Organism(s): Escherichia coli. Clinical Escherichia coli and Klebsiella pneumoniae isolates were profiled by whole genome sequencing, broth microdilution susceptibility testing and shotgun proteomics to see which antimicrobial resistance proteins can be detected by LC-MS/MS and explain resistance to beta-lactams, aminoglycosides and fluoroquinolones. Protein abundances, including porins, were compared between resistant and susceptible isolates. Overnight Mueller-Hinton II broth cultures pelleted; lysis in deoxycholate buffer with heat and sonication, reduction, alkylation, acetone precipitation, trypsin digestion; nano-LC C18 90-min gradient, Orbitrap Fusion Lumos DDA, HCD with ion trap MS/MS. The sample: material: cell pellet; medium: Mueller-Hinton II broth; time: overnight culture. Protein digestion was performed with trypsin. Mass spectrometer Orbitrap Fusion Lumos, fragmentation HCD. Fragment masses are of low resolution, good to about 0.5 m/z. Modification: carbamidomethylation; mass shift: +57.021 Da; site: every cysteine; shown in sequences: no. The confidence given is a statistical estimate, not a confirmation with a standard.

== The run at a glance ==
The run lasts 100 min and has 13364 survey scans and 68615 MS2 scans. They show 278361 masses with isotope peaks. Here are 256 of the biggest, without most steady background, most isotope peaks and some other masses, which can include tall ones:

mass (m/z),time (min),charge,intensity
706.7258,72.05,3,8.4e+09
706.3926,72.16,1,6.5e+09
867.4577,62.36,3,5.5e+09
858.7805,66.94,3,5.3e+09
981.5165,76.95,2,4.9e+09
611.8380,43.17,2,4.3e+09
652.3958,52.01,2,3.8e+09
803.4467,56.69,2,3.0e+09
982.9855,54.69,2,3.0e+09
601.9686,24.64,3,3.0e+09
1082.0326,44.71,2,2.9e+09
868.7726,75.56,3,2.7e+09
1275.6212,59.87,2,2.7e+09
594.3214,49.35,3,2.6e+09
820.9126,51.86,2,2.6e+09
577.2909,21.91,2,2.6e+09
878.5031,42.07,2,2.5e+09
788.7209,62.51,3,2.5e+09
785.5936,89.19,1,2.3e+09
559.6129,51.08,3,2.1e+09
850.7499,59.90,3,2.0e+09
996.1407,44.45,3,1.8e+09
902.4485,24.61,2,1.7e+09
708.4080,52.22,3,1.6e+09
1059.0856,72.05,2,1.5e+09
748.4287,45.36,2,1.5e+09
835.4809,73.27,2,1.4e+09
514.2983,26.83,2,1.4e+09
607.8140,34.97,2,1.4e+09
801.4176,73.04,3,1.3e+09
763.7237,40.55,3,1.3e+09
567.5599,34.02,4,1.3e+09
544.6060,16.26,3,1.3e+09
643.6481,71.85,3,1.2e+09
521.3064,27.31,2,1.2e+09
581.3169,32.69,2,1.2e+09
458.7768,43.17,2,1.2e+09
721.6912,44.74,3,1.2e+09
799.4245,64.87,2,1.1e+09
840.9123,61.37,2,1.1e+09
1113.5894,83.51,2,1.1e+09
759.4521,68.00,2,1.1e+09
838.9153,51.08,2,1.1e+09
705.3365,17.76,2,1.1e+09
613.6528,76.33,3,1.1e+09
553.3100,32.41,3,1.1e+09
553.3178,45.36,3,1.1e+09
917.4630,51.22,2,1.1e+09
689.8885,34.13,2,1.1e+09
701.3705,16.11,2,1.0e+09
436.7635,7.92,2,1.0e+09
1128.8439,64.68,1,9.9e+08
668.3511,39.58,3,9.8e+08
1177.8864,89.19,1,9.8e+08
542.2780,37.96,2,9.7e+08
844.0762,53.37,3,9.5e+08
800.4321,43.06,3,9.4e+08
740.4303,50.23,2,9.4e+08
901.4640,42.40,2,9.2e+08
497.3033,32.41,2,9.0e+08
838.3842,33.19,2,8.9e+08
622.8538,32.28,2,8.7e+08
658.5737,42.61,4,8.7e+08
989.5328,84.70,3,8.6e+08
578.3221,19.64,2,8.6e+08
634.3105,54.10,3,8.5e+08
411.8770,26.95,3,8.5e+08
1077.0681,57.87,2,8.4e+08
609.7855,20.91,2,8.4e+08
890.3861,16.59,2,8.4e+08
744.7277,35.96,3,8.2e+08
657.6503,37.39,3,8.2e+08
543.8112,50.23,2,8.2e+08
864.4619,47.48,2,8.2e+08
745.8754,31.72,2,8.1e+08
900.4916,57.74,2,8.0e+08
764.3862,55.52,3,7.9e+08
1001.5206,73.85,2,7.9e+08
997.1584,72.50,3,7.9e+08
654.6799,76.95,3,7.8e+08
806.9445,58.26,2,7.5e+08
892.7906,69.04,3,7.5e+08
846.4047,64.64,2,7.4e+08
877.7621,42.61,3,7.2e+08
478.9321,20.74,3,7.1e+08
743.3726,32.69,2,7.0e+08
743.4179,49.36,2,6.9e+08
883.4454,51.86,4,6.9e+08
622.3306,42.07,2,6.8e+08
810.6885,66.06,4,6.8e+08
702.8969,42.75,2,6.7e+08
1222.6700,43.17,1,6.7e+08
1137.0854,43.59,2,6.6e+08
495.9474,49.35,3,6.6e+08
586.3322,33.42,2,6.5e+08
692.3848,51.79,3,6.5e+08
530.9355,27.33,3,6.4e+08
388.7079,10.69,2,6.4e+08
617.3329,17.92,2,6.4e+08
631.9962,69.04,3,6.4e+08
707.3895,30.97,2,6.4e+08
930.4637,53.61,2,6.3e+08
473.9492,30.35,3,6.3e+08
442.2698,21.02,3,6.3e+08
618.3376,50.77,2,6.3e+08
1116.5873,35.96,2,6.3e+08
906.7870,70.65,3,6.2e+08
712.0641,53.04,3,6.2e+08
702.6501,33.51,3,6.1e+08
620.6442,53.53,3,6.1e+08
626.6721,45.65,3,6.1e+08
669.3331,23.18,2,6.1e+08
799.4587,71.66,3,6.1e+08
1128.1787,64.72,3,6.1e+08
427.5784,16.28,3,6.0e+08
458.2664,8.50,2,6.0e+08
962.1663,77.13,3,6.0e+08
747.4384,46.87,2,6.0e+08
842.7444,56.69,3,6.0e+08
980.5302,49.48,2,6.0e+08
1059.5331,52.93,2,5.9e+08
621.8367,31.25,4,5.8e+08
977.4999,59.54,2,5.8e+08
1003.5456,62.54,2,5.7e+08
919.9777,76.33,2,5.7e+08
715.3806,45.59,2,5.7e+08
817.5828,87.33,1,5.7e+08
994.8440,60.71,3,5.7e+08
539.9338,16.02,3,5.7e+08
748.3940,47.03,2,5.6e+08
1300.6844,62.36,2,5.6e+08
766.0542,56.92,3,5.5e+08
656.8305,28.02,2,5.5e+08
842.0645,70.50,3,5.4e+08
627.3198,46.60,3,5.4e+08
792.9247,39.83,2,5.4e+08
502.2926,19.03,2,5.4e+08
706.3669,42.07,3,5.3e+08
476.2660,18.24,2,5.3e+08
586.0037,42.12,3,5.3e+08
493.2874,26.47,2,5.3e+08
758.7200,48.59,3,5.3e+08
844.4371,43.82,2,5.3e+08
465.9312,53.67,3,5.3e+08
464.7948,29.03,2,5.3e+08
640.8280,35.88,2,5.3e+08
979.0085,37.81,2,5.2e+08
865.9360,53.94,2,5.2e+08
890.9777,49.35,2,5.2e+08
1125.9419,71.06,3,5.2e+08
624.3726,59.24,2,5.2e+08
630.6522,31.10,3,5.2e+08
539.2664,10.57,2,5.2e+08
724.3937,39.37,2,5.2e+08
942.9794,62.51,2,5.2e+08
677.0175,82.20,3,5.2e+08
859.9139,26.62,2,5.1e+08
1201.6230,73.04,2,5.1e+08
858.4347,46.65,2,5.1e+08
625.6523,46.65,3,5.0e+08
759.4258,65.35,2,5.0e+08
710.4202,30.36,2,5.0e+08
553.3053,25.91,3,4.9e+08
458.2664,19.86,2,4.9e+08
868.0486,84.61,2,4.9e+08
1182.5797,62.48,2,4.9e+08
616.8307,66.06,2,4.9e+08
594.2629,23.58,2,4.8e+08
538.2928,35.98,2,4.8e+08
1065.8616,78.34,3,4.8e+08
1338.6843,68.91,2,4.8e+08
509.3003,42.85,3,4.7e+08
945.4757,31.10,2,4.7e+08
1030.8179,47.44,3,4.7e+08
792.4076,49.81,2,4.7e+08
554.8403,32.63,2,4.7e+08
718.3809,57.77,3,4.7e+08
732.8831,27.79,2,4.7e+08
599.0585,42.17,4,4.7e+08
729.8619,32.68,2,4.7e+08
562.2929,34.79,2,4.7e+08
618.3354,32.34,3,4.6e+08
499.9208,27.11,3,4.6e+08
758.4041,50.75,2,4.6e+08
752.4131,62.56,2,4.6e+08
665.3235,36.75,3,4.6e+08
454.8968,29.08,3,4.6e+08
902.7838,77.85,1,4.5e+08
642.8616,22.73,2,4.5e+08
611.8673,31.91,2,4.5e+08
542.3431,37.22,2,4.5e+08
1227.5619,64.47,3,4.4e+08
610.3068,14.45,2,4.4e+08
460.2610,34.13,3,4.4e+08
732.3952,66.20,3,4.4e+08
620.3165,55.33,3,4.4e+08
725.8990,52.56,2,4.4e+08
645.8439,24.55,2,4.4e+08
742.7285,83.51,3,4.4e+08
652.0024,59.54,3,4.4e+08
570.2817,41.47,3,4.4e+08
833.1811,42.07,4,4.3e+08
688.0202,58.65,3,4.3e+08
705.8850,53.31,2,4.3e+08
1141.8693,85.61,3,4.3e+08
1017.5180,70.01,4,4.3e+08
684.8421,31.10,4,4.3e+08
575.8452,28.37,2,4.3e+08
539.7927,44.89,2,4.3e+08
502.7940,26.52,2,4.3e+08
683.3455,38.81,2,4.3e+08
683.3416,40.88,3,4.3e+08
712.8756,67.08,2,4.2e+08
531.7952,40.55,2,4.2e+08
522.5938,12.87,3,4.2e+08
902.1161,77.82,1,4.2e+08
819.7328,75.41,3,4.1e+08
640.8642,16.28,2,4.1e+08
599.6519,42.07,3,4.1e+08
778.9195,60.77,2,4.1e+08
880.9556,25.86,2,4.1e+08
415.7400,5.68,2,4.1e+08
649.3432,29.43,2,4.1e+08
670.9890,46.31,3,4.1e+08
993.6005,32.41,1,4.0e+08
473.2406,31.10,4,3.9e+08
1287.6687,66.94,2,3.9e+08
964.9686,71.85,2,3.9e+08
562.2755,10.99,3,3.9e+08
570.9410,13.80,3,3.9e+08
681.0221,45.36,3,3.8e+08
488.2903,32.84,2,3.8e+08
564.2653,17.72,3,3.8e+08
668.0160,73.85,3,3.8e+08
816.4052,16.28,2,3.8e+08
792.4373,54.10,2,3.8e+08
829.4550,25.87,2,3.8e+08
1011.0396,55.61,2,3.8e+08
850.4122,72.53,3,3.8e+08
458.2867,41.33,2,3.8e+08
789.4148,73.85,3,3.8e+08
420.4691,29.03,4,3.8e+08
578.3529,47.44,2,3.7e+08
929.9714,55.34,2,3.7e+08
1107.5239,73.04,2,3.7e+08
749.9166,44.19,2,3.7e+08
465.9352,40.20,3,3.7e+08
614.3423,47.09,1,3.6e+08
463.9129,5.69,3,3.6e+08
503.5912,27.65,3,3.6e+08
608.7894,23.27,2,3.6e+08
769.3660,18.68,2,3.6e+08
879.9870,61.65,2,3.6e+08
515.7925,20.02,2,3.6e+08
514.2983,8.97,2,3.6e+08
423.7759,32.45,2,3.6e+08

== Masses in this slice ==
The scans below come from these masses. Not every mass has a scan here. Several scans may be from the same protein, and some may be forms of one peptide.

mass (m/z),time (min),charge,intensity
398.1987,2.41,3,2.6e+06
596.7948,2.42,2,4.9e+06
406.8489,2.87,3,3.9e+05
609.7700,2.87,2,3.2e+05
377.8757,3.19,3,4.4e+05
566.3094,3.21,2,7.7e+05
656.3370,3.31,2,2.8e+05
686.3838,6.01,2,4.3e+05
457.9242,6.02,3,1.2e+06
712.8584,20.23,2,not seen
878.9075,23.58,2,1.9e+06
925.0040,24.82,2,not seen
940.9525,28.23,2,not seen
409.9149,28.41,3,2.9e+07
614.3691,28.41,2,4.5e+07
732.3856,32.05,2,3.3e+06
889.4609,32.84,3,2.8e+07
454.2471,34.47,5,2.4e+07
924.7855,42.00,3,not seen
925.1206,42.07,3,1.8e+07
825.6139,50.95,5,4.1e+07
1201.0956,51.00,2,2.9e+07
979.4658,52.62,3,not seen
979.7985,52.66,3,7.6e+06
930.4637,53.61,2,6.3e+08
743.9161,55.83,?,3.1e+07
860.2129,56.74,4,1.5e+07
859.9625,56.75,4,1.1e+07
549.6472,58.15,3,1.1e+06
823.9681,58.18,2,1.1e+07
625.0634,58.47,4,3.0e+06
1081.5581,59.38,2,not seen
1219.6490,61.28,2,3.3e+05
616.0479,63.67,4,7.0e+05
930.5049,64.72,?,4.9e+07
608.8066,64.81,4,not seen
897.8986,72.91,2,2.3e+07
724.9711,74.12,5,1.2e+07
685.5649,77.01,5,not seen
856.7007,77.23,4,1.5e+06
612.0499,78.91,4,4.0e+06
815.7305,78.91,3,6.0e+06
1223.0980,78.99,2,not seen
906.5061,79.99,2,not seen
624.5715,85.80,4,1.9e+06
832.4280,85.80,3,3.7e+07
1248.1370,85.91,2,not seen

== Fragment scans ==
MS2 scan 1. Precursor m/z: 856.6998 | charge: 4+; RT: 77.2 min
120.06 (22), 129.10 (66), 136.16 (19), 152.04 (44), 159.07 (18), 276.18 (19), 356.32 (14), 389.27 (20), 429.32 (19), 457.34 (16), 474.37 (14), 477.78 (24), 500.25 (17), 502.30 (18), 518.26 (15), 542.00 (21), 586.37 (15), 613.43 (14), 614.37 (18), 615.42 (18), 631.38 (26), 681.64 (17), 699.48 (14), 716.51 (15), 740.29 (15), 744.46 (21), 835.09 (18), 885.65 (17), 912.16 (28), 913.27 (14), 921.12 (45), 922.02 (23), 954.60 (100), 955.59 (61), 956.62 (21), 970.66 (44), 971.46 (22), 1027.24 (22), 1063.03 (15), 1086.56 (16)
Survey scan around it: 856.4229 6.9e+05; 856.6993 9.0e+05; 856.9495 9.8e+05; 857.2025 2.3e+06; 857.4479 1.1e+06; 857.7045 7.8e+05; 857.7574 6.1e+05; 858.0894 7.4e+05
Labelled peaks: 614.37 y5 | 429.32 y7^2 | 954.60 y8 | 477.78 y8^2 | 542.00 y9^2 | 615.42 y10^2 | 586.37 y16^3 | 276.18 b3 | 835.09 b15^2 | 885.65 b16^2 | 921.12 b17^2 | 970.66 b18^2 | 1027.24 b19^2 | 912.16 b17-H2O^2 | 120.06 imm. F | 955.59 y8 13C
Match: GSMDAHEVNSLREEITAVLAAFKPQDQVVLR (prob. 0.90)

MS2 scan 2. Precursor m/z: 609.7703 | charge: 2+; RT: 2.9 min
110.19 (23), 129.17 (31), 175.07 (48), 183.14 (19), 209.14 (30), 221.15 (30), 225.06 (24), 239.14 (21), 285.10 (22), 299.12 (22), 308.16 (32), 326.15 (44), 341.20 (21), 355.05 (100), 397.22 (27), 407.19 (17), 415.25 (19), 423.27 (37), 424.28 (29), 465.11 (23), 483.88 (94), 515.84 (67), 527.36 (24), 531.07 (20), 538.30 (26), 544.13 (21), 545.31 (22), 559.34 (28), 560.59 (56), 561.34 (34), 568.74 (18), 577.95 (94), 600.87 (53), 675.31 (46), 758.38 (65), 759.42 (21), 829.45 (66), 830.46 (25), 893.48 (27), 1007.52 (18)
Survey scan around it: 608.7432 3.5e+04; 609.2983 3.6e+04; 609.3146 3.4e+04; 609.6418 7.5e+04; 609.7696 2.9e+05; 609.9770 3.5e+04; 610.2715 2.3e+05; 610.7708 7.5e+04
Labelled peaks: 175.07 y1 | 423.27 y3 | 538.30 y4 | 675.31 y5 | 893.48 y7 | 515.84 y8^2 | 559.34 y9^2 | 326.15 b3 | 397.22 b4 | 544.13 b5 | 341.20 b6^2 | 308.16 b3-H2O | 600.87 parent-H2O^2 | 110.19 imm. H
Match: TSHAM(ox)HDTFR (prob. 0.99)

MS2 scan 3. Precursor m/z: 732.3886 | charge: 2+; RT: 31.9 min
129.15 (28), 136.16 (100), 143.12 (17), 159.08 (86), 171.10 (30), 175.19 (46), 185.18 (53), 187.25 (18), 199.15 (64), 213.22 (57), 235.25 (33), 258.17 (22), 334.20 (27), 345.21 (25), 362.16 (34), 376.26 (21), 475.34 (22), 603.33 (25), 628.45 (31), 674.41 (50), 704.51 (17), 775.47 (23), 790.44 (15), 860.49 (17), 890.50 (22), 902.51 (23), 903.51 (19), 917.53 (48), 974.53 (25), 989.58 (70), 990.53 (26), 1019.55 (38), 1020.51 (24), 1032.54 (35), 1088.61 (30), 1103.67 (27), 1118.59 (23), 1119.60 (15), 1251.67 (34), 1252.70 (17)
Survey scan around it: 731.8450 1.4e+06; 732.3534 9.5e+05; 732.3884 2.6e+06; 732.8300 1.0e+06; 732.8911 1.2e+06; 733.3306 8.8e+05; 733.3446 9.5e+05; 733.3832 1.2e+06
Labelled peaks: 175.19 y1 | 628.45 y6 | 902.51 y8 | 989.58 y9 | 1088.61 y10 | 1251.67 y11 | 213.22 b2 | 376.26 b3 | 475.34 b4 | 704.51 b6-H2O | 185.18 a2 | 136.16 imm. Y | 990.53 y9 13C | 1252.70 y11 13C
Match: IVYVSCNPATLAR (prob. 0.99)

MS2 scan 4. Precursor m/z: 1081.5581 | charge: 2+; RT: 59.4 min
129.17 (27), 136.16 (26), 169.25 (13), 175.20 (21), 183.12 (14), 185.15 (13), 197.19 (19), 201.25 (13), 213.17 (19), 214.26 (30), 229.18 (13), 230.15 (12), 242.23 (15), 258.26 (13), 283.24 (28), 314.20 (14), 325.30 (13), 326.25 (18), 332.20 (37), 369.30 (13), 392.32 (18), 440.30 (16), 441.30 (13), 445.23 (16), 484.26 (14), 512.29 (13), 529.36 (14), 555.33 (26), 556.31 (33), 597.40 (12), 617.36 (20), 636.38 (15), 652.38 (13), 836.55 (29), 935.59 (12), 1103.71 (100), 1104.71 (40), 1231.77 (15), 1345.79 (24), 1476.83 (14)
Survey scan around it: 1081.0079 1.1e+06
Labelled peaks: 175.20 y1 | 636.38 y5 | 836.55 y7 | 935.59 y8 | 1103.71 y10 | 1231.77 y11 | 1345.79 y12 | 1476.83 y13 | 242.23 b2 | 325.30 b3-H2O | 326.25 b3-NH3 | 440.30 b4-H2O | 555.33 b5-H2O | 556.31 b5-NH3 | 214.26 a2 | 1104.71 y10 13C
Match: QITDDLMNQPAVTVTNFVR (prob. 0.90)

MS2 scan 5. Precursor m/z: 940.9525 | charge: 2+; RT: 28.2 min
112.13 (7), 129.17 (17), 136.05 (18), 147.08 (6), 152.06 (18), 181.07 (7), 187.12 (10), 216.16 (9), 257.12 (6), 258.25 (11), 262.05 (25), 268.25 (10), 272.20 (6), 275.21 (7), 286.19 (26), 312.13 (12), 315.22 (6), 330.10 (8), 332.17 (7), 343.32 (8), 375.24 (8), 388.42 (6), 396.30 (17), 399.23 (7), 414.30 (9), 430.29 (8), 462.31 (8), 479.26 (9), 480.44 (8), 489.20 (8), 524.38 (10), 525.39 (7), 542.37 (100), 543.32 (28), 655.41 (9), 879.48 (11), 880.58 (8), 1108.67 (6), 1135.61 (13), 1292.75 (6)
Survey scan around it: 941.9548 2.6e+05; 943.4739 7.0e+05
Labelled peaks: 147.08 y1 | 275.21 y2 | 332.17 y3 | 479.26 y4 | 1135.61 y10 | 216.16 b2 | 430.29 b4 | 129.17 y1-H2O | 257.12 y2-H2O | 258.25 y2-NH3 | 462.31 y4-NH3
Match: SKVDMANPASCQLFGQK (prob. 0.99)

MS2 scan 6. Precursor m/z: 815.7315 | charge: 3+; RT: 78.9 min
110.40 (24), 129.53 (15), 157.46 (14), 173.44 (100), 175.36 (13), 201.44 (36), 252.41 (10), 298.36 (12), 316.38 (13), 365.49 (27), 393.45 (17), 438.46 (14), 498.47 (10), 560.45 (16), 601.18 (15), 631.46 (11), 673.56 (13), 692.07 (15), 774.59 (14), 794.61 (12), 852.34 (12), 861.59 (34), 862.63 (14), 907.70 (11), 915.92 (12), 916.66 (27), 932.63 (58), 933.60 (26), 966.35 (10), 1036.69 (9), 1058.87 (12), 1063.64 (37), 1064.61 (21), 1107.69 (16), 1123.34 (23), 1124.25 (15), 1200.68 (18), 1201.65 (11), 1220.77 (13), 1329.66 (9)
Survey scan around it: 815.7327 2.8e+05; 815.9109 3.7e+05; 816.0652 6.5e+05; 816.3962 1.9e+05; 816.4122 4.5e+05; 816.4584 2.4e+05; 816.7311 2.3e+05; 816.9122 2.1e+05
Labelled peaks: 175.36 y1 | 560.45 y5 | 673.56 y6 | 774.59 y7 | 861.59 y8 | 932.63 y9 | 1063.64 y10 | 1200.68 y11 | 601.18 y11^2 | 1329.66 y12 | 852.34 y15^2 | 915.92 y16^2 | 1058.87 y19^2 | 1123.34 y20^2 | 201.44 b2 | 692.07 b12^2 | 498.47 b5-H2O | 173.44 a2 | 862.63 y8 13C | 933.60 y9 13C | 1064.61 y10 13C | 1201.65 y11 13C
Match: TVEDAVKEMLEHMASTLAQGER (prob. 0.99)

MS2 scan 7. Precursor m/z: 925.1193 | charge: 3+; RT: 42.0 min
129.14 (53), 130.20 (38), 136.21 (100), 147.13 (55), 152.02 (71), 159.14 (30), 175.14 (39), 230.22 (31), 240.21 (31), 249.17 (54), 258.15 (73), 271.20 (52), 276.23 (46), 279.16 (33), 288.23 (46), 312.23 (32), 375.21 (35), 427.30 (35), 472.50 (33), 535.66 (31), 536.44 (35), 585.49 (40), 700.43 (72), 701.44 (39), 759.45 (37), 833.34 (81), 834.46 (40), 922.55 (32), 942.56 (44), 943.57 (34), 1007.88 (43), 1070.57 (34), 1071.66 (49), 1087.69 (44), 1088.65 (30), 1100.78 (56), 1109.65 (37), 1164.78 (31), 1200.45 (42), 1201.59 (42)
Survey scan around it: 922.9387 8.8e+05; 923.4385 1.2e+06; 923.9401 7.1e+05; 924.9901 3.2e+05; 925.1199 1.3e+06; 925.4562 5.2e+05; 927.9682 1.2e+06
Labelled peaks: 147.13 y1 | 276.23 y2 | 375.21 y3 | 759.45 y7 | 922.55 y8 | 288.23 b2 | 700.43 b6 | 942.56 b8 | 1070.57 b9 | 1007.88 b17^2 | 129.14 y1-H2O | 271.20 b2-NH3 | 535.66 y14^3 or b9^2 | 585.49 b5 or b10^2 | 833.34 b15^2 or b22^3 | 136.21 imm. Y | 159.14 imm. W | 701.44 b6 13C | 943.57 b8 13C
Match: MRPSLDIEQVATGEHWYGQQAVEK at M+1 (prob. 0.65) or MRPSLDIEQ(deam)VATGEHWYGQQAVEK (prob. 0.15)
The 1 Da shift has two readings: isotope or deamidation.

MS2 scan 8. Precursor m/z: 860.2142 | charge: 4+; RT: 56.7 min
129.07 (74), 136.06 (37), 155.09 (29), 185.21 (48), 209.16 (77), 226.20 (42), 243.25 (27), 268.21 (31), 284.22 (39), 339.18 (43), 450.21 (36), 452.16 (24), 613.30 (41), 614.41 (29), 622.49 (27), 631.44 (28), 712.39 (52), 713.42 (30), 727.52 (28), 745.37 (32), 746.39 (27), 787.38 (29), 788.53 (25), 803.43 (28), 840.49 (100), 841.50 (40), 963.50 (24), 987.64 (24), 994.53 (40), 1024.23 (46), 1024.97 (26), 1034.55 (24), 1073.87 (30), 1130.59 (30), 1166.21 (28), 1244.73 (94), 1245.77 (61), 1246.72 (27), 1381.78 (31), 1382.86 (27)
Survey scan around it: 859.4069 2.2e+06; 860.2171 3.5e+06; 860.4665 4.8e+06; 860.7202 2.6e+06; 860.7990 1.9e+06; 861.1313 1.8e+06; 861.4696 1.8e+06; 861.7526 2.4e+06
Labelled peaks: 622.49 y5 | 963.50 y9 | 1034.55 y10 | 1244.73 y12 | 1381.78 y13 | 1024.23 y20^2 | 1073.87 y21^2 | 209.16 b2 | 450.21 b4 | 613.30 b5 | 712.39 b6 | 840.49 b7 | 994.53 b9 | 1130.59 y11-NH3 or y22^2 | 136.06 imm. Y | 713.42 b6 13C | 841.50 b7 13C | 1245.77 y12 13C | 1382.86 y13 13C
Match: HALQYVQPGLALVGDAAHTIHPLAGQGVNLGYR at M+1 (prob. 0.90)

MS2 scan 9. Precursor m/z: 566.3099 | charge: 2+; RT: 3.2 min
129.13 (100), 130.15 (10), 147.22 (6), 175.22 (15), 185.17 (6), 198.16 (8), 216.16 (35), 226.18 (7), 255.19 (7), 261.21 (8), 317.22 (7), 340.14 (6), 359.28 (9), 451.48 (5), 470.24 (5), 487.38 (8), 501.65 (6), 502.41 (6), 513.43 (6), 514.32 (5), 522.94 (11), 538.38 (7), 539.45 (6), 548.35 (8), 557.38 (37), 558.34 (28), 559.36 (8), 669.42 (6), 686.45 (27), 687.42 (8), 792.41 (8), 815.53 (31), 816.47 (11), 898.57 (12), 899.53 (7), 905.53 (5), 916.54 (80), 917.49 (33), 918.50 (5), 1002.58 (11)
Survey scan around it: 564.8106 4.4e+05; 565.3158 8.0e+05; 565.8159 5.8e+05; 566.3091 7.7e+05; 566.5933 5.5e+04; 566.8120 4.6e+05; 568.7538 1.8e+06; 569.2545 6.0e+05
Labelled peaks: 175.22 y1 | 359.28 y3 | 487.38 y4 | 558.34 y5 | 686.45 y6 | 815.53 y7 | 916.54 y8 | 522.94 y9^2 | 216.16 b2 | 317.22 b3 | 669.42 y6-NH3 | 898.57 y8-H2O | 198.16 b2-H2O | 557.38 parent-H2O^2 | 559.36 y5 13C | 687.42 y6 13C | 816.47 y7 13C | 917.49 y8 13C
Match: SKTEQAQLAR (prob. 0.99)

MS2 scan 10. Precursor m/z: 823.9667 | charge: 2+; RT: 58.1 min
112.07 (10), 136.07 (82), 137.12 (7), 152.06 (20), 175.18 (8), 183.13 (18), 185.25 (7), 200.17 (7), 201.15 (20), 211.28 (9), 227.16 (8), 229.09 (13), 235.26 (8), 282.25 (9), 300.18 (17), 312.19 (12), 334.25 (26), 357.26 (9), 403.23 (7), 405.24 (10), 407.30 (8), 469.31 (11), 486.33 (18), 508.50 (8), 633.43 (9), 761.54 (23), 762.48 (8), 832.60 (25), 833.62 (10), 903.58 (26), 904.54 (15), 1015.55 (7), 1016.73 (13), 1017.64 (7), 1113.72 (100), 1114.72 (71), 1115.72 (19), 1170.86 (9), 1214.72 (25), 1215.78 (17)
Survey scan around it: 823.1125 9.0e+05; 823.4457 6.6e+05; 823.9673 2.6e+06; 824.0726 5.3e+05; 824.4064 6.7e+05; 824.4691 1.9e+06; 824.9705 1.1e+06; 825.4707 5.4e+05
Labelled peaks: 175.18 y1 | 486.33 y4 | 633.43 y5 | 761.54 y7 | 832.60 y8 | 903.58 y9 | 1016.73 y10 | 1113.72 y11 | 1214.72 y12 | 334.25 b3 | 469.31 y4-NH3 | 405.24 a4 | 136.07 imm. Y | 762.48 y7 13C | 833.62 y8 13C | 904.54 y9 13C | 1017.64 y10 13C | 1114.72 y11 13C | 1215.78 y12 13C
Match: LGYVTPLAAGAFPLTR (prob. 0.99)

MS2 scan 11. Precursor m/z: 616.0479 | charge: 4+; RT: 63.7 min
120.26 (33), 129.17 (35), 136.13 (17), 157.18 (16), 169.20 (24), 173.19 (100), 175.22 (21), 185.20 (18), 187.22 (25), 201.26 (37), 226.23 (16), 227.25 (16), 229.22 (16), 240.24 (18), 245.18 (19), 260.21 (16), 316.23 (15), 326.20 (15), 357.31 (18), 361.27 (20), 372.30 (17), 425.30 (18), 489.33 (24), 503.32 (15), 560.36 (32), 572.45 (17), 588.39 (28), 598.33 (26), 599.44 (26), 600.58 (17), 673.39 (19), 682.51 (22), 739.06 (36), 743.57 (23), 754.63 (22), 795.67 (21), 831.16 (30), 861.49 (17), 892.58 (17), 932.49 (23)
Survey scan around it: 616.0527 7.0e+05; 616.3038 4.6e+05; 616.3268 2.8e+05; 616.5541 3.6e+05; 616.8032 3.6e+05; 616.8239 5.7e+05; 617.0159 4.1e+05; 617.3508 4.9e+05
Compared with scan 6, the neutral mass is about 15.99 Da heavier. The peaks in common include scan 6's b2, y1, y5, y6, y8 and y9.
Labelled peaks: 175.22 y1 | 361.27 y3 | 489.33 y4 | 245.18 y4^2 | 560.36 y5 | 673.39 y6 | 861.49 y8 | 932.49 y9 | 795.67 y14^2 | 754.63 y20^3 | 201.26 b2 | 743.57 b7 | 372.30 b7^2 | 157.18 y1-H2O | 173.19 a2
Match: TVEDAVKEM(ox)LEHMASTLAQGER (prob. 0.80) or TVEDAVKEMLEHM(ox)ASTLAQGER (prob. 0.20)
The site of the modification is ambiguous.

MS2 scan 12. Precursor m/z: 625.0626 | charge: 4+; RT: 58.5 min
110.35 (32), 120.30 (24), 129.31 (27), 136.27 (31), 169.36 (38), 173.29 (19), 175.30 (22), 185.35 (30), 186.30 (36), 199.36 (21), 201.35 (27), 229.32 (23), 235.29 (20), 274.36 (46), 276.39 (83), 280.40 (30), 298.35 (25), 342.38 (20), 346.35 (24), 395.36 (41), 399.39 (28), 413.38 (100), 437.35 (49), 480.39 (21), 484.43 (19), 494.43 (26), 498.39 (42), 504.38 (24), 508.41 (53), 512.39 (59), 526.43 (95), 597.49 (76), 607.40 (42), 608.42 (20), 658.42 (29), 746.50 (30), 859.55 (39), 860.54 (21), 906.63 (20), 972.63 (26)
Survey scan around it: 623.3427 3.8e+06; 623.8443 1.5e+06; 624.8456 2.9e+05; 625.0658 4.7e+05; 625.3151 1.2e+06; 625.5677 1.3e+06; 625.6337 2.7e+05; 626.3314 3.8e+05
Labelled peaks: 175.30 y1 | 276.39 y2 | 504.38 y4 | 746.50 y6 | 859.55 y7 | 972.63 y8 | 186.30 b2 | 120.30 imm. F | 860.54 y7 13C
Match: GQM(ox)SAPVHSSFGWHLIELLDTR (prob. 0.90)

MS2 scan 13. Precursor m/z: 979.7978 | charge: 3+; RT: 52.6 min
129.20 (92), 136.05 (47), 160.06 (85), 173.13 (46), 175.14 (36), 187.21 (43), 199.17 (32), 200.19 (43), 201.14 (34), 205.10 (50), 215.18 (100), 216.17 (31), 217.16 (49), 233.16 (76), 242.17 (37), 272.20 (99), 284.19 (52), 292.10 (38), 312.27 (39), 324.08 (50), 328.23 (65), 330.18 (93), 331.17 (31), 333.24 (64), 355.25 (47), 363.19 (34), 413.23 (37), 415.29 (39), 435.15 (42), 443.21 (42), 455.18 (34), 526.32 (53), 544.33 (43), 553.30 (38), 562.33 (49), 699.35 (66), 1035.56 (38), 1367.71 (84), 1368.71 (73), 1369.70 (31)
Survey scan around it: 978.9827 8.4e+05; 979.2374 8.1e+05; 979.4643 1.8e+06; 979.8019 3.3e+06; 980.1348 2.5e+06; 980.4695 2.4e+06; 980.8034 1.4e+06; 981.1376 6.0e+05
Labelled peaks: 333.24 y2 | 699.35 y5 | 1367.71 y12 | 233.16 b2 | 129.20 y1-H2O | 215.18 b2-H2O | 328.23 b3-H2O | 415.29 b4-H2O | 205.10 a2 | 544.33 b5-H2O or y4-H2O | 562.33 y4 or b5 | 136.05 imm. Y | 1368.71 y12 13C
Match: MTISELLQYCMAKPGAEQSVHNDWK at M+1 (prob. 0.85)

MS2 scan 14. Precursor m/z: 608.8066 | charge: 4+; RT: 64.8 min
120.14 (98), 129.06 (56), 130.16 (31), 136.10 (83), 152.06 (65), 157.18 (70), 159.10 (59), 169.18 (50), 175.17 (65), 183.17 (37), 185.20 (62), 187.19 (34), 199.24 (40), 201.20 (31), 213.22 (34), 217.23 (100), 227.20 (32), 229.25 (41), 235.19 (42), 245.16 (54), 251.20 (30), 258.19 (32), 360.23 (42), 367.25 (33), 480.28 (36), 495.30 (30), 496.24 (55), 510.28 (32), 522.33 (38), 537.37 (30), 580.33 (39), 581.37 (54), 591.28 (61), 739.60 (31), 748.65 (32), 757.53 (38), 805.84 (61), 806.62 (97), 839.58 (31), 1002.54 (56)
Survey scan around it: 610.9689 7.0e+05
Labelled peaks: 175.17 y1 | 522.33 y4 | 839.58 y7 | 757.53 y13^2 | 805.84 y14^2 | 1002.54 y17^2 | 185.20 b2 | 157.18 a2 or y1-H2O | 120.14 imm. F
Match: LAMLDMFPHTGHLESMVLFSR (prob. 0.90)

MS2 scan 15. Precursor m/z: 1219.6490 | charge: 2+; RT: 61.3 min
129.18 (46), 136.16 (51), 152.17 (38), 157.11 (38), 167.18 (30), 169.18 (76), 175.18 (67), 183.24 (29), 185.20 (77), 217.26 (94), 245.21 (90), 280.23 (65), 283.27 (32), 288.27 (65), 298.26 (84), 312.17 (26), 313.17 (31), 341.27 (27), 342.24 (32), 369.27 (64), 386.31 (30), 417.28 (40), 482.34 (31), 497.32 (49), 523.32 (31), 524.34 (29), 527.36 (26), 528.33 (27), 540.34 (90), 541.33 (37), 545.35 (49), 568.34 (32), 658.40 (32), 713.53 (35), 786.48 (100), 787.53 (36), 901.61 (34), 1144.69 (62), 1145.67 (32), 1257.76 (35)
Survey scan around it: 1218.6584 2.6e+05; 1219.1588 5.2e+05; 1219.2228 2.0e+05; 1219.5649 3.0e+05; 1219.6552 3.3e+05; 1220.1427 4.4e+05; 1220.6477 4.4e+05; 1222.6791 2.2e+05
Labelled peaks: 175.18 y1 | 288.27 y2 | 417.28 y3 | 545.35 y4 | 658.40 y5 | 786.48 y6 | 901.61 y7 | 1144.69 y9 | 1257.76 y10 | 245.21 b2 | 157.11 y1-H2O | 527.36 y4-H2O | 528.33 y4-NH3 | 341.27 b3-NH3 | 217.26 a2 | 787.53 y6 13C | 1145.67 y9 13C
Match: LMIPSLAQAQQLNEDQIQELR (prob. 0.90)

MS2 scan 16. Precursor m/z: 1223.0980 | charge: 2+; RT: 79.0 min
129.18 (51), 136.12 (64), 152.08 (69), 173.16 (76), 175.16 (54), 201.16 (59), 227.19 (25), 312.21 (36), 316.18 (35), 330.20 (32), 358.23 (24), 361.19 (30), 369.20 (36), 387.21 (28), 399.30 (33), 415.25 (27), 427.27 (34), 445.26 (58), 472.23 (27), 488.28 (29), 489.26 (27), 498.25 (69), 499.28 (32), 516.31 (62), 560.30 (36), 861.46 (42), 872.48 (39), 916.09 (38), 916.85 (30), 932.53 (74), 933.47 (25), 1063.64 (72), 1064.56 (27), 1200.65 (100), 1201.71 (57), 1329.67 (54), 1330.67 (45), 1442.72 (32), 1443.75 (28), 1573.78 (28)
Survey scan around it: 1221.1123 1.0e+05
Same neutral mass as scan 6, at another charge and at about the same time. Shared peaks include scan 6's y1, y5, y8, y9, y10, y11, y12 and y16^2.
Labelled peaks: 175.16 y1 | 361.19 y3 | 489.26 y4 | 560.30 y5 | 861.46 y8 | 932.53 y9 | 1063.64 y10 | 1200.65 y11 | 1329.67 y12 | 1442.72 y13 | 1573.78 y14 | 916.09 y16^2 | 201.16 b2 | 330.20 b3 | 445.26 b4 | 516.31 b5 | 872.48 b8 | 472.23 y4-NH3 | 312.21 b3-H2O | 427.27 b4-H2O | 498.25 b5-H2O | 173.16 a2 | 488.28 a5 | 933.47 y9 13C | 1064.56 y10 13C | 1201.71 y11 13C | 1330.67 y12 13C | 1443.75 y13 13C
Match: TVEDAVKEMLEHMASTLAQGER (prob. 0.99)

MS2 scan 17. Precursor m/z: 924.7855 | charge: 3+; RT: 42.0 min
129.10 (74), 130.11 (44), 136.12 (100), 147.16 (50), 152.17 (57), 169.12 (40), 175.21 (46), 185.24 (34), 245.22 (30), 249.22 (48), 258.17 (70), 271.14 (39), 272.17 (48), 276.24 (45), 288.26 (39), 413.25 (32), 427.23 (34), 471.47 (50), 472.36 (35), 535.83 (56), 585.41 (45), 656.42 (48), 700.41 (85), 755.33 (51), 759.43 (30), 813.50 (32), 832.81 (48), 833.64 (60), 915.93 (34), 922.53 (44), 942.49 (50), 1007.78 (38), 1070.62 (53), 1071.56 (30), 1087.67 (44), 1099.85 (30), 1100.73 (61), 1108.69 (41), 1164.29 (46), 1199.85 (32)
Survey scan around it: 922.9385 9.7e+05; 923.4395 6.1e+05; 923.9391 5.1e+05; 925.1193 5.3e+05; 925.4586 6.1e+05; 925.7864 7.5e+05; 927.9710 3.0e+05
Labelled peaks: 147.16 y1 | 276.24 y2 | 759.43 y7 | 922.53 y8 | 1108.69 y9 | 915.93 y16^2 | 288.26 b2 | 585.41 b5 | 700.41 b6 | 813.50 b7 | 942.49 b8 | 1070.62 b9 | 535.83 b9^2 | 1007.78 b17^2 | 1164.29 b20^2 | 1199.85 b21^2 | 271.14 b2-NH3 | 136.12 imm. Y | 1071.56 b9 13C
Match: MRPSLDIEQVATGEHWYGQQAVEK (prob. 0.99)

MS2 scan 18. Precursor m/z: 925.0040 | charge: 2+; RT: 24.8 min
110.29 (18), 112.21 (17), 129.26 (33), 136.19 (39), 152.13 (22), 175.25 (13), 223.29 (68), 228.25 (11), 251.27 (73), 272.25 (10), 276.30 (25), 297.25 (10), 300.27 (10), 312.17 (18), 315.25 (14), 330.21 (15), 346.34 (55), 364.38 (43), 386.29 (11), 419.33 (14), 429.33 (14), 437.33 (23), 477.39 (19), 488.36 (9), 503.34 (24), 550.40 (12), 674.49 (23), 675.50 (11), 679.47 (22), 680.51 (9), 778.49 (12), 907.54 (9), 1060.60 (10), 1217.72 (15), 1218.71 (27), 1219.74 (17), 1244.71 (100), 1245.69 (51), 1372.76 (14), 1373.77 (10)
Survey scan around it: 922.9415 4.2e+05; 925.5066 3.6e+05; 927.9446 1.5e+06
Labelled peaks: 175.25 y1 | 503.34 y4 | 1060.60 y9 | 1244.71 y11 | 1372.76 y12 | 251.27 b2 | 364.38 b3 | 477.39 b4 | 228.25 y2-H2O | 346.34 b3-H2O | 223.29 a2 | 1245.69 y11 13C | 1373.77 y12 13C
Match: HILLKPSPIMTDEQAR (prob. 0.90)

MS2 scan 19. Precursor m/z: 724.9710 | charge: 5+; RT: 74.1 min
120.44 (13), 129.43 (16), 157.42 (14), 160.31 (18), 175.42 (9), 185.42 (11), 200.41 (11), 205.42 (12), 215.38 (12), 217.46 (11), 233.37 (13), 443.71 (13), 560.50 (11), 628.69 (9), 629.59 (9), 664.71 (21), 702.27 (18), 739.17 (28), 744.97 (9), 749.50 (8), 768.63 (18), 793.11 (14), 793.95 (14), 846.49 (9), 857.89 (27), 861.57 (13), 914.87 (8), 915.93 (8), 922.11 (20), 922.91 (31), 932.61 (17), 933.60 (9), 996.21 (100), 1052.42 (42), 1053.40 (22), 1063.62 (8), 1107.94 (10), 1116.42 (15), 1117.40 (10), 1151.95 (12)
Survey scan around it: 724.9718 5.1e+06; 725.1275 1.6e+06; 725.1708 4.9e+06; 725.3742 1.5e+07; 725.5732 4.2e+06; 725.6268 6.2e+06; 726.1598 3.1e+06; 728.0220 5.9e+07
Labelled peaks: 175.42 y1 | 560.50 y5 | 861.57 y8 | 932.61 y9 | 1063.62 y10 | 185.42 b2 | 749.50 b7-NH3 or y20^3 | 914.87 y25^3 or b25-H2O^3 | 933.60 y9 13C
Match: LATQQSHIPAKTVEDAVKEMLEHMASTLAQGER at M+1 (prob. 0.80)

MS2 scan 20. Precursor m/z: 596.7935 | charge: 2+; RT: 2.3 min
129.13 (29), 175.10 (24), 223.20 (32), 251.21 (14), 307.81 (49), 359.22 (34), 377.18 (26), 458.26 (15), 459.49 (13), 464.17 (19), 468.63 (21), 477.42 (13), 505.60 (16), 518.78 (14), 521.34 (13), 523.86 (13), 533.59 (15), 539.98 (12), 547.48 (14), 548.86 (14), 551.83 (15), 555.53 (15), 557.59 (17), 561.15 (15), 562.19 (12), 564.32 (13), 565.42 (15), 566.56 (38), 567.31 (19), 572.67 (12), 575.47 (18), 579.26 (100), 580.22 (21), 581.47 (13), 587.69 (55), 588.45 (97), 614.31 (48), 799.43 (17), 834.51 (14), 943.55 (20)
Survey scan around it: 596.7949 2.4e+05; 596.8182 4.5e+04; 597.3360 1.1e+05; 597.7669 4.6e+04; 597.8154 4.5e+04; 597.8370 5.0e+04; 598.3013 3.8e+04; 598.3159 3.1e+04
Labelled peaks: 175.10 y1 | 359.22 y3 | 614.31 y5 | 307.81 y5^2 | 477.42 y8^2 | 377.18 b3 | 464.17 b4 | 579.26 b5 | 834.51 b7 | 799.43 y7-NH3 | 561.15 b5-H2O | 587.69 parent-H2O^2 | 580.22 b5 13C
Match: (pyro)-QQHSDVRPSR (prob. 0.99)

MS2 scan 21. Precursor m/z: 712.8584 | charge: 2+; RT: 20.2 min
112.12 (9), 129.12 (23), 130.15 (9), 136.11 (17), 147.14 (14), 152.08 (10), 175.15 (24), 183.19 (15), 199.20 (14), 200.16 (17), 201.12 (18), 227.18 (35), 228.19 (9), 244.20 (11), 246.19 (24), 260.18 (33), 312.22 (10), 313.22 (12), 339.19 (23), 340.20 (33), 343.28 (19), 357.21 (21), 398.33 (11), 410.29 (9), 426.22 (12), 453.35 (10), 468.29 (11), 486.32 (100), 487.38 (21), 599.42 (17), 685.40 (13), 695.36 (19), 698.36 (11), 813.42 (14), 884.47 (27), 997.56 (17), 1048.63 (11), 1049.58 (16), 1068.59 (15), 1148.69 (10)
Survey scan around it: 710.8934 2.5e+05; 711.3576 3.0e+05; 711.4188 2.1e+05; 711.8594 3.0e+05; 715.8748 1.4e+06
Labelled peaks: 175.15 y1 | 246.19 y2 | 599.42 y5 | 698.36 y6 | 813.42 y7 | 884.47 y8 | 997.56 y9 | 1068.59 y10 | 357.21 b3 | 343.28 y3-H2O | 339.19 b3-H2O | 340.20 b3-NH3 | 410.29 b4-H2O | 201.12 a2
Match: EVQALADVTHDAR (prob. 0.99)

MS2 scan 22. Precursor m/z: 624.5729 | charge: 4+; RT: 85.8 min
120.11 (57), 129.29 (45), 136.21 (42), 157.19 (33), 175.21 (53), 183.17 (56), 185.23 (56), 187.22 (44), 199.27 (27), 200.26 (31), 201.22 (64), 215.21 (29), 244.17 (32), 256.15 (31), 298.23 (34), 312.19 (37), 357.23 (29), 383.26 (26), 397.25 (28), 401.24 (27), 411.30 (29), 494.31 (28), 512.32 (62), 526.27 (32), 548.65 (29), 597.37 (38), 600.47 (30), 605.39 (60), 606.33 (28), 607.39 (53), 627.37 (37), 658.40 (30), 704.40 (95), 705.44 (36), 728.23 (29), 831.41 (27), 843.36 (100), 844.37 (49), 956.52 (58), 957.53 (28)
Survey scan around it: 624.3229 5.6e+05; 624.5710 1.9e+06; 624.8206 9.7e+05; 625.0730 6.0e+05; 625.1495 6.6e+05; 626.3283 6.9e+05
Labelled peaks: 175.21 y1 | 312.19 y2 | 411.30 y3 | 627.37 y5 | 843.36 y7 | 956.52 y8 | 600.47 y10^2 | 728.23 y13^2 | 397.25 b4-H2O | 201.22 a2 | 844.37 y7 13C | 957.53 y8 13C
Match: EVSVDVDALLAAINEISESEVHR (prob. 0.90)

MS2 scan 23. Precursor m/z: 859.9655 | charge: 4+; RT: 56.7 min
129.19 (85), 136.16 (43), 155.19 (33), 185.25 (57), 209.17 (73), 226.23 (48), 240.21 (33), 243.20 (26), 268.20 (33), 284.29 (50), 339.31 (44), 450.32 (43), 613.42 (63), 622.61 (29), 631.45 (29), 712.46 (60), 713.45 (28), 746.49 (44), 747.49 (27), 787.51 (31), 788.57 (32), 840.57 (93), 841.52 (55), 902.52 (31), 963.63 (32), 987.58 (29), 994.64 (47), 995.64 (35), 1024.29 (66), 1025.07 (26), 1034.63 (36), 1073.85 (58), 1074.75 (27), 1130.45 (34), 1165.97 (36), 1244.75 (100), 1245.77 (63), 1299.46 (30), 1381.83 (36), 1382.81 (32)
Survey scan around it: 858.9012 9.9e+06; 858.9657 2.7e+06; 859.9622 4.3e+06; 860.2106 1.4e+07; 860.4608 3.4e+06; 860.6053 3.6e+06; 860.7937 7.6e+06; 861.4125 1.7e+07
Labelled peaks: 622.61 y5 | 963.63 y9 | 1034.63 y10 | 1244.75 y12 | 1381.83 y13 | 902.52 y17^2 | 1024.29 y20^2 | 1073.85 y21^2 | 1130.45 y22^2 | 1165.97 y23^2 | 1299.46 y26^2 | 209.17 b2 | 450.32 b4 | 613.42 b5 | 712.46 b6 | 840.57 b7 | 994.64 b9 | 136.16 imm. Y | 713.45 b6 13C | 841.52 b7 13C | 1245.77 y12 13C | 1382.81 y13 13C
Match: HALQYVQPGLALVGDAAHTIHPLAGQGVNLGYR (prob. 0.99)

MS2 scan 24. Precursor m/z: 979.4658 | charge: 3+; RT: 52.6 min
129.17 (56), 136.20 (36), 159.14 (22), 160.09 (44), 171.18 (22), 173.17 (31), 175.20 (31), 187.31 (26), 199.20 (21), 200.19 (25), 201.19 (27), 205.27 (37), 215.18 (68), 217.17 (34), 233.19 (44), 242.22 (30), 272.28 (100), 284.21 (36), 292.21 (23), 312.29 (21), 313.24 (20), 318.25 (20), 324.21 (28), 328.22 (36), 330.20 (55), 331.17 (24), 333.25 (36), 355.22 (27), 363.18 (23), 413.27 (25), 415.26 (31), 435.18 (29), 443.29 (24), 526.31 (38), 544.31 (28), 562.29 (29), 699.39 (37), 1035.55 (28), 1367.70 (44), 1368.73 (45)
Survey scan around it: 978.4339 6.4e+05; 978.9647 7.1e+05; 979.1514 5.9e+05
Labelled peaks: 333.25 y2 | 699.39 y5 | 443.29 y7^2 | 1367.70 y12 | 233.19 b2 | 217.17 b4^2 | 129.17 y1-H2O | 215.18 b2-H2O | 328.22 b3-H2O | 415.26 b4-H2O | 205.27 a2 | 318.25 a3 | 544.31 b5-H2O or y4-H2O | 562.29 y4 or b5 | 136.20 imm. Y | 159.14 imm. W | 1368.73 y12 13C
Match: MTISELLQYCMAKPGAEQSVHNDWK (prob. 0.90)

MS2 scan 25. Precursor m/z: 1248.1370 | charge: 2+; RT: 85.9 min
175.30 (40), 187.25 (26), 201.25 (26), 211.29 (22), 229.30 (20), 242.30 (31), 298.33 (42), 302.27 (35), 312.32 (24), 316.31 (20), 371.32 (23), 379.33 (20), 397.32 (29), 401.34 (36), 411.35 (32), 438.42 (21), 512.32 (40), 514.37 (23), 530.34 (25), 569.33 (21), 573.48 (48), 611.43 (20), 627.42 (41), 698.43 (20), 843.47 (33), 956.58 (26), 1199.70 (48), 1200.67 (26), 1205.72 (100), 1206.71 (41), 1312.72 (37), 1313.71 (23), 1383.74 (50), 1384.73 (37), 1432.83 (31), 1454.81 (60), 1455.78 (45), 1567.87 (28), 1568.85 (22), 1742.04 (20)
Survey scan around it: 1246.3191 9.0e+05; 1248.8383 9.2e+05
The same neutral mass as scan 22, in a different charge state and at about the same time. Recurring here: scan 22's y1, y2, y3, y5, y7 and y8.
Labelled peaks: 175.30 y1 | 312.32 y2 | 411.35 y3 | 627.42 y5 | 843.47 y7 | 956.58 y8 | 1199.70 y10 | 1312.72 y11 | 1383.74 y12 | 1454.81 y13 | 1567.87 y14 | 229.30 b2 | 316.31 b3 | 530.34 b5 | 211.29 b2-H2O | 397.32 b4-H2O | 512.32 b5-H2O | 611.43 b6-H2O | 201.25 a2 | 1200.67 y10 13C | 1313.71 y11 13C | 1384.73 y12 13C | 1455.78 y13 13C | 1568.85 y14 13C
Match: EVSVDVDALLAAINEISESEVHR (prob. 0.99)

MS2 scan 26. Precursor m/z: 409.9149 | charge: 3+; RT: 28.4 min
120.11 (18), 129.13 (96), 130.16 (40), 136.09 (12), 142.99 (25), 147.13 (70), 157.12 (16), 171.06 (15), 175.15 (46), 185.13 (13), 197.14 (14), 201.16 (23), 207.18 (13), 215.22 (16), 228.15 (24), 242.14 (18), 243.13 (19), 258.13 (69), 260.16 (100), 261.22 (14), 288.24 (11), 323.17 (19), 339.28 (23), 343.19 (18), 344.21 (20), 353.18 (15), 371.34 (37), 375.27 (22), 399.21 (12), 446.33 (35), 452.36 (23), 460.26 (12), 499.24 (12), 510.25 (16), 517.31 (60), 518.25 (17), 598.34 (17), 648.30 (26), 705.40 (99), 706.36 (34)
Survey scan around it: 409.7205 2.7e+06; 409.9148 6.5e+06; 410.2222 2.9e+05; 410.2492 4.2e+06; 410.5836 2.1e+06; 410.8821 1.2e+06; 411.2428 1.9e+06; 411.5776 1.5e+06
Labelled peaks: 147.13 y1 | 260.16 y2 | 375.27 y3 | 446.33 y4 | 517.31 y5 | 228.15 b2 | 171.06 b3^2 | 598.34 b5 | 129.13 y1-H2O | 243.13 y2-NH3 | 452.36 b4-H2O | 518.25 y5 13C
Match: VKLEQIAADIK (prob. 0.99)

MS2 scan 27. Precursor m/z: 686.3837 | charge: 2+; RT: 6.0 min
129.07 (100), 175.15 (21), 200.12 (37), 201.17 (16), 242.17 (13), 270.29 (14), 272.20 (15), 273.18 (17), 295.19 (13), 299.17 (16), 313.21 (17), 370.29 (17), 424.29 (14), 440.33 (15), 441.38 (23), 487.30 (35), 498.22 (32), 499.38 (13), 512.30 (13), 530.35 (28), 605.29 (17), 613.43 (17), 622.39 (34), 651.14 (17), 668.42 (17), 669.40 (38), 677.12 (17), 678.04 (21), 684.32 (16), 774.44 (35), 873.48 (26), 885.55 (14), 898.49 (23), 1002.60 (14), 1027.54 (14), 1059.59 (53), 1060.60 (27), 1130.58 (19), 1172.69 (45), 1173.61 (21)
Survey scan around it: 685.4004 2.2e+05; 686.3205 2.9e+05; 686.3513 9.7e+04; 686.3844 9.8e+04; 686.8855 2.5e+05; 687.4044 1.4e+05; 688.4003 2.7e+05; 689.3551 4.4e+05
Labelled peaks: 175.15 y1 | 272.20 y2 | 487.30 y4 | 774.44 y7 | 873.48 y8 | 1002.60 y9 | 1059.59 y10 | 530.35 y10^2 | 1172.69 y11 | 651.14 y12^2 | 200.12 b2 | 313.21 b3 | 370.29 b4 | 669.40 b7 | 885.55 b9 | 295.19 b3-H2O | 1060.60 y10 13C | 1173.61 y11 13C
Match: AKLGEVATDSKPR (prob. 0.99)

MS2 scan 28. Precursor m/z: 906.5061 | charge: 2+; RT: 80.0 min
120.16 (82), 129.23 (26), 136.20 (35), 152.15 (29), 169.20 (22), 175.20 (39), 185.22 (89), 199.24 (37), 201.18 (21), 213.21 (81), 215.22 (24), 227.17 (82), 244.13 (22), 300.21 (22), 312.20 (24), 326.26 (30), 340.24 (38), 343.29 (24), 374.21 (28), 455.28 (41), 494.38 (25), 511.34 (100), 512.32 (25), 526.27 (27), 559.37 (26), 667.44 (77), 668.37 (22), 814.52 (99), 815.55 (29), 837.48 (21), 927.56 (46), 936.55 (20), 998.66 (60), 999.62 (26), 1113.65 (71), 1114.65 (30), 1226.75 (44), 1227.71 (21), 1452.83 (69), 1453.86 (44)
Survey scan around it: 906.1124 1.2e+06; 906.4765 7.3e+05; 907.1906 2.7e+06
Labelled peaks: 175.20 y1 | 343.29 y3 | 511.34 y5 | 667.44 y7 | 927.56 y9 | 998.66 y10 | 1113.65 y11 | 1226.75 y12 | 1452.83 y14 | 213.21 b2 | 326.26 y3-NH3 | 494.38 y5-NH3 | 185.22 a2 | 814.52 y8 or b7 | 120.16 imm. F | 512.32 y5 13C | 668.37 y7 13C | 999.62 y10 13C | 1114.65 y11 13C | 1227.71 y12 13C | 1453.86 y14 13C
Match: VLFPEIDALFGVPAPAR (prob. 0.99)

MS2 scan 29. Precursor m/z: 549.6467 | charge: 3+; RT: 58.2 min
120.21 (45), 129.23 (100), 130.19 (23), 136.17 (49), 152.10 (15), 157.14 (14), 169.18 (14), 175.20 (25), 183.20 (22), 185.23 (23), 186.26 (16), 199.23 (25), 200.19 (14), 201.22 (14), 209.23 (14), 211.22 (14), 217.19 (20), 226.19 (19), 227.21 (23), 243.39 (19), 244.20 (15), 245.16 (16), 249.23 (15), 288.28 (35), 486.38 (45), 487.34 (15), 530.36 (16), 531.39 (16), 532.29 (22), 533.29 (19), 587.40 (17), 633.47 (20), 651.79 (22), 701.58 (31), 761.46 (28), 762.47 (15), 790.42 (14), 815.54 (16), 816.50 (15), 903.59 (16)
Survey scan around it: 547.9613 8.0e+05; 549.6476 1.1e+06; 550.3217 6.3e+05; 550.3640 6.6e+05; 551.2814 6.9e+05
The same neutral mass as scan 10, in a different charge state and at about the same time. Shared peaks include scan 10's y1, y4, y5, y7 and y9.
Labelled peaks: 175.20 y1 | 486.38 y4 | 633.47 y5 | 761.46 y7 | 903.59 y9 | 815.54 b8 | 157.14 y1-H2O | 120.21 imm. F | 136.17 imm. Y | 487.34 y4 13C | 762.47 y7 13C
Match: LGYVTPLAAGAFPLTR (prob. 0.90)

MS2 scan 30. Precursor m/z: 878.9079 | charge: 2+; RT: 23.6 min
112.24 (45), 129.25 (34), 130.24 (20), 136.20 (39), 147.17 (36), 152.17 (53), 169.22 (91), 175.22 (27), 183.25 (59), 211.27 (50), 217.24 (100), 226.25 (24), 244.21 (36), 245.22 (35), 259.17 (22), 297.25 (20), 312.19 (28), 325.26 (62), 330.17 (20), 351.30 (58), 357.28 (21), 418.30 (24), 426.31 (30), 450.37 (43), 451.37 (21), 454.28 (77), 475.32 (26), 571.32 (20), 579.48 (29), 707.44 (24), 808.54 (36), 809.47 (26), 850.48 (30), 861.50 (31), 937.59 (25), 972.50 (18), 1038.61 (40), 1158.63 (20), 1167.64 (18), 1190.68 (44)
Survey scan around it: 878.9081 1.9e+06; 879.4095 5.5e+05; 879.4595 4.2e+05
Labelled peaks: 147.17 y1 | 351.30 y3 | 450.37 y4 | 579.48 y5 | 707.44 y6 | 808.54 y7 | 937.59 y8 | 1038.61 y9 | 1167.64 y10 | 129.25 y1-H2O | 217.24 a2 | 475.32 a5
Match: IMSGNSETETQEVGFK (prob. 0.99)

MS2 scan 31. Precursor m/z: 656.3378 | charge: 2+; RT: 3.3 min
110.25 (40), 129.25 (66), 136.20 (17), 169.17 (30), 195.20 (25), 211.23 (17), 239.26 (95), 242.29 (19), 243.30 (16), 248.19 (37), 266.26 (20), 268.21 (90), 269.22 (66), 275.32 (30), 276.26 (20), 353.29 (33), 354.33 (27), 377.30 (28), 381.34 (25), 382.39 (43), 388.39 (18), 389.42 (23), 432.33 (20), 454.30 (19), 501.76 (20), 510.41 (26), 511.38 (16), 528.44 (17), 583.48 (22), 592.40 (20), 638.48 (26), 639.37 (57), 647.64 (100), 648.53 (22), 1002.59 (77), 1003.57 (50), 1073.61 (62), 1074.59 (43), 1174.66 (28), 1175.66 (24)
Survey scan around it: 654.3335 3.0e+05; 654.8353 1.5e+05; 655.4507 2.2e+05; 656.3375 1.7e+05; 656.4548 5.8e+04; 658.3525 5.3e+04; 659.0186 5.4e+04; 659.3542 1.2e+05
Labelled peaks: 432.33 y3 | 353.29 y6^2 | 1002.59 y9 | 501.76 y9^2 | 1073.61 y10 | 1174.66 y11 | 239.26 b2 | 583.48 b11^2 | 129.25 y1-H2O | 528.44 y10-H2O^2 | 389.42 b4-H2O | 211.23 a2 | 647.64 parent-H2O^2 | 1003.57 y9 13C | 1074.59 y10 13C | 1175.66 y11 13C
Match: HTAPLSSADREK (prob. 0.99)

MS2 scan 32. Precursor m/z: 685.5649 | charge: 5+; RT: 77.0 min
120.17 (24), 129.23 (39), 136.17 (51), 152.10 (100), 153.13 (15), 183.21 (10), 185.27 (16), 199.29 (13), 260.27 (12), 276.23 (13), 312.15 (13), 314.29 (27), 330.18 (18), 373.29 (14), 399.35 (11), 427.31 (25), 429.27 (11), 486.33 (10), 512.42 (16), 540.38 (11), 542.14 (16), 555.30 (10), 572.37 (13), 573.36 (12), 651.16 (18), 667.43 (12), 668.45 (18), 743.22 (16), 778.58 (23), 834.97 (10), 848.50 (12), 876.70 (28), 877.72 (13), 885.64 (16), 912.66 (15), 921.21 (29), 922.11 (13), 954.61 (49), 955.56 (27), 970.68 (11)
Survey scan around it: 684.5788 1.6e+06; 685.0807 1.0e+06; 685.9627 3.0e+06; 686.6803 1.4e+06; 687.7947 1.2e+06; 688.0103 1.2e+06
Same neutral mass as scan 1, in a different charge state and at about the same time. Shared peaks include that scan's b3, b15^2, b16^2, b17^2, b18^2, y7^2 and y8.
Labelled peaks: 486.33 y4 | 429.27 y7^2 | 954.61 y8 | 651.16 y11^2 | 743.22 y13^2 | 276.23 b3 | 778.58 b14^2 | 834.97 b15^2 | 885.64 b16^2 | 921.21 b17^2 | 970.68 b18^2 | 120.17 imm. F | 955.56 y8 13C
Match: GSMDAHEVNSLREEITAVLAAFKPQDQVVLR (prob. 0.90)

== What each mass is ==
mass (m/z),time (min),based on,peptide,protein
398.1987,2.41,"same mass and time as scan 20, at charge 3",(pyro)-QQHSDVRPSR,yjbR
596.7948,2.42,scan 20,(pyro)-QQHSDVRPSR,yjbR
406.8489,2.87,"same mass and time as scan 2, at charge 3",TSHAM(ox)HDTFR,lpxB
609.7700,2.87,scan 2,TSHAM(ox)HDTFR,lpxB
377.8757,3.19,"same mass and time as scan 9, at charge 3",SKTEQAQLAR,slt
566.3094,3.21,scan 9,SKTEQAQLAR,slt
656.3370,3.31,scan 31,HTAPLSSADREK,rlmD
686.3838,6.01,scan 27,AKLGEVATDSKPR,sohB
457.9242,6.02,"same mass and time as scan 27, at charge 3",AKLGEVATDSKPR,sohB
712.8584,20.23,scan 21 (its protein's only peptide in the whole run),EVQALADVTHDAR,ubiX (rests on one peptide)
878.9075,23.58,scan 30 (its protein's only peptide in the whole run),IMSGNSETETQEVGFK,gatR (rests on one peptide)
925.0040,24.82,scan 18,HILLKPSPIMTDEQAR,surA
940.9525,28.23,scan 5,SKVDMANPASCQLFGQK,tyrR
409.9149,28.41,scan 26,VKLEQIAADIK,surA
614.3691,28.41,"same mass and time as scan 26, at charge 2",VKLEQIAADIK,surA
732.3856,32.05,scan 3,IVYVSCNPATLAR,rlmD
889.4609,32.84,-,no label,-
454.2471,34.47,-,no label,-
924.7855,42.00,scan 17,MRPSLDIEQVATGEHWYGQQAVEK,sohB
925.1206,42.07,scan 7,MRPSLDIEQVATGEHWYGQQAVEK at M+1 (uncertain),sohB
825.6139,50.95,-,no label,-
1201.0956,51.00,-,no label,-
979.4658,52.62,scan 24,MTISELLQYCMAKPGAEQSVHNDWK,yjbR
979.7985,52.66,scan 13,MTISELLQYCMAKPGAEQSVHNDWK at M+1,yjbR
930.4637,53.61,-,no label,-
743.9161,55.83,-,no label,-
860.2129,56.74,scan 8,HALQYVQPGLALVGDAAHTIHPLAGQGVNLGYR at M+1,ubiF
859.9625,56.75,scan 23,HALQYVQPGLALVGDAAHTIHPLAGQGVNLGYR,ubiF
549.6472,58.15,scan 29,LGYVTPLAAGAFPLTR,ubiF
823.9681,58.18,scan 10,LGYVTPLAAGAFPLTR,ubiF
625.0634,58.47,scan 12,GQM(ox)SAPVHSSFGWHLIELLDTR,surA
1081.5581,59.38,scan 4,QITDDLMNQPAVTVTNFVR,slt
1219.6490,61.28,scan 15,LMIPSLAQAQQLNEDQIQELR,slt
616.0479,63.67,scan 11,TVEDAVKEM(ox)LEHMASTLAQGER (site uncertain),ihfB
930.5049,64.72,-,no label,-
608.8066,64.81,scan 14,LAMLDMFPHTGHLESMVLFSR,rlmD
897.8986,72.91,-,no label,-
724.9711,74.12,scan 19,LATQQSHIPAKTVEDAVKEMLEHMASTLAQGER at M+1 (uncertain),"ihfB, if the peptide is right"
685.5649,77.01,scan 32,GSMDAHEVNSLREEITAVLAAFKPQDQVVLR,sohB
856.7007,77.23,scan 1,GSMDAHEVNSLREEITAVLAAFKPQDQVVLR,sohB
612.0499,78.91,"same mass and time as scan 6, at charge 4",TVEDAVKEMLEHMASTLAQGER,ihfB
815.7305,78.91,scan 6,TVEDAVKEMLEHMASTLAQGER,ihfB
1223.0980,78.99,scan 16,TVEDAVKEMLEHMASTLAQGER,ihfB
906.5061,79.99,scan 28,VLFPEIDALFGVPAPAR,cca
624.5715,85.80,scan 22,EVSVDVDALLAAINEISESEVHR,yodD
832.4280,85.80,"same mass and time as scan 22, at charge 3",EVSVDVDALLAAINEISESEVHR,yodD
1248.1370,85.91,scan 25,EVSVDVDALLAAINEISESEVHR,yodD

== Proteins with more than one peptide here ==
- Scans 1, 7, 17, 27 and 32: 3 peptides of Probable protease SohB (sohB, P0AG14). These scans cover residues 90-102, 110-140 and 265-288 of its 349 residues.
- Scans 3, 14 and 31: 3 peptides of 23S rRNA (uracil(1939)-C(5))-methyltransferase RlmD (rlmD, Q8XED8). These scans cover residues 207-218, 384-396 and 411-431 of its 433 residues.
- Scans 4, 9 and 15: 3 peptides of Soluble lytic murein transglycosylase (slt, P0AGC4). These scans cover residues 72-90, 262-282 and 439-448 of its 645 residues.
- Scans 8, 10, 23 and 29: 2 peptides of 3-demethoxyubiquinol 3-hydroxylase (ubiF, P75728). These scans cover residues 257-272 and 274-306 of its 391 residues.
- Scans 12, 18 and 26: 3 peptides of Chaperone SurA (surA, P0ABZ8). These scans cover residues 289-315 and 363-384 of its 428 residues.
- Scans 13, 20 and 24: 2 peptides of Uncharacterized protein YjbR (yjbR, P0AF51). These scans cover residues 1-25 and 62-71 of its 118 residues.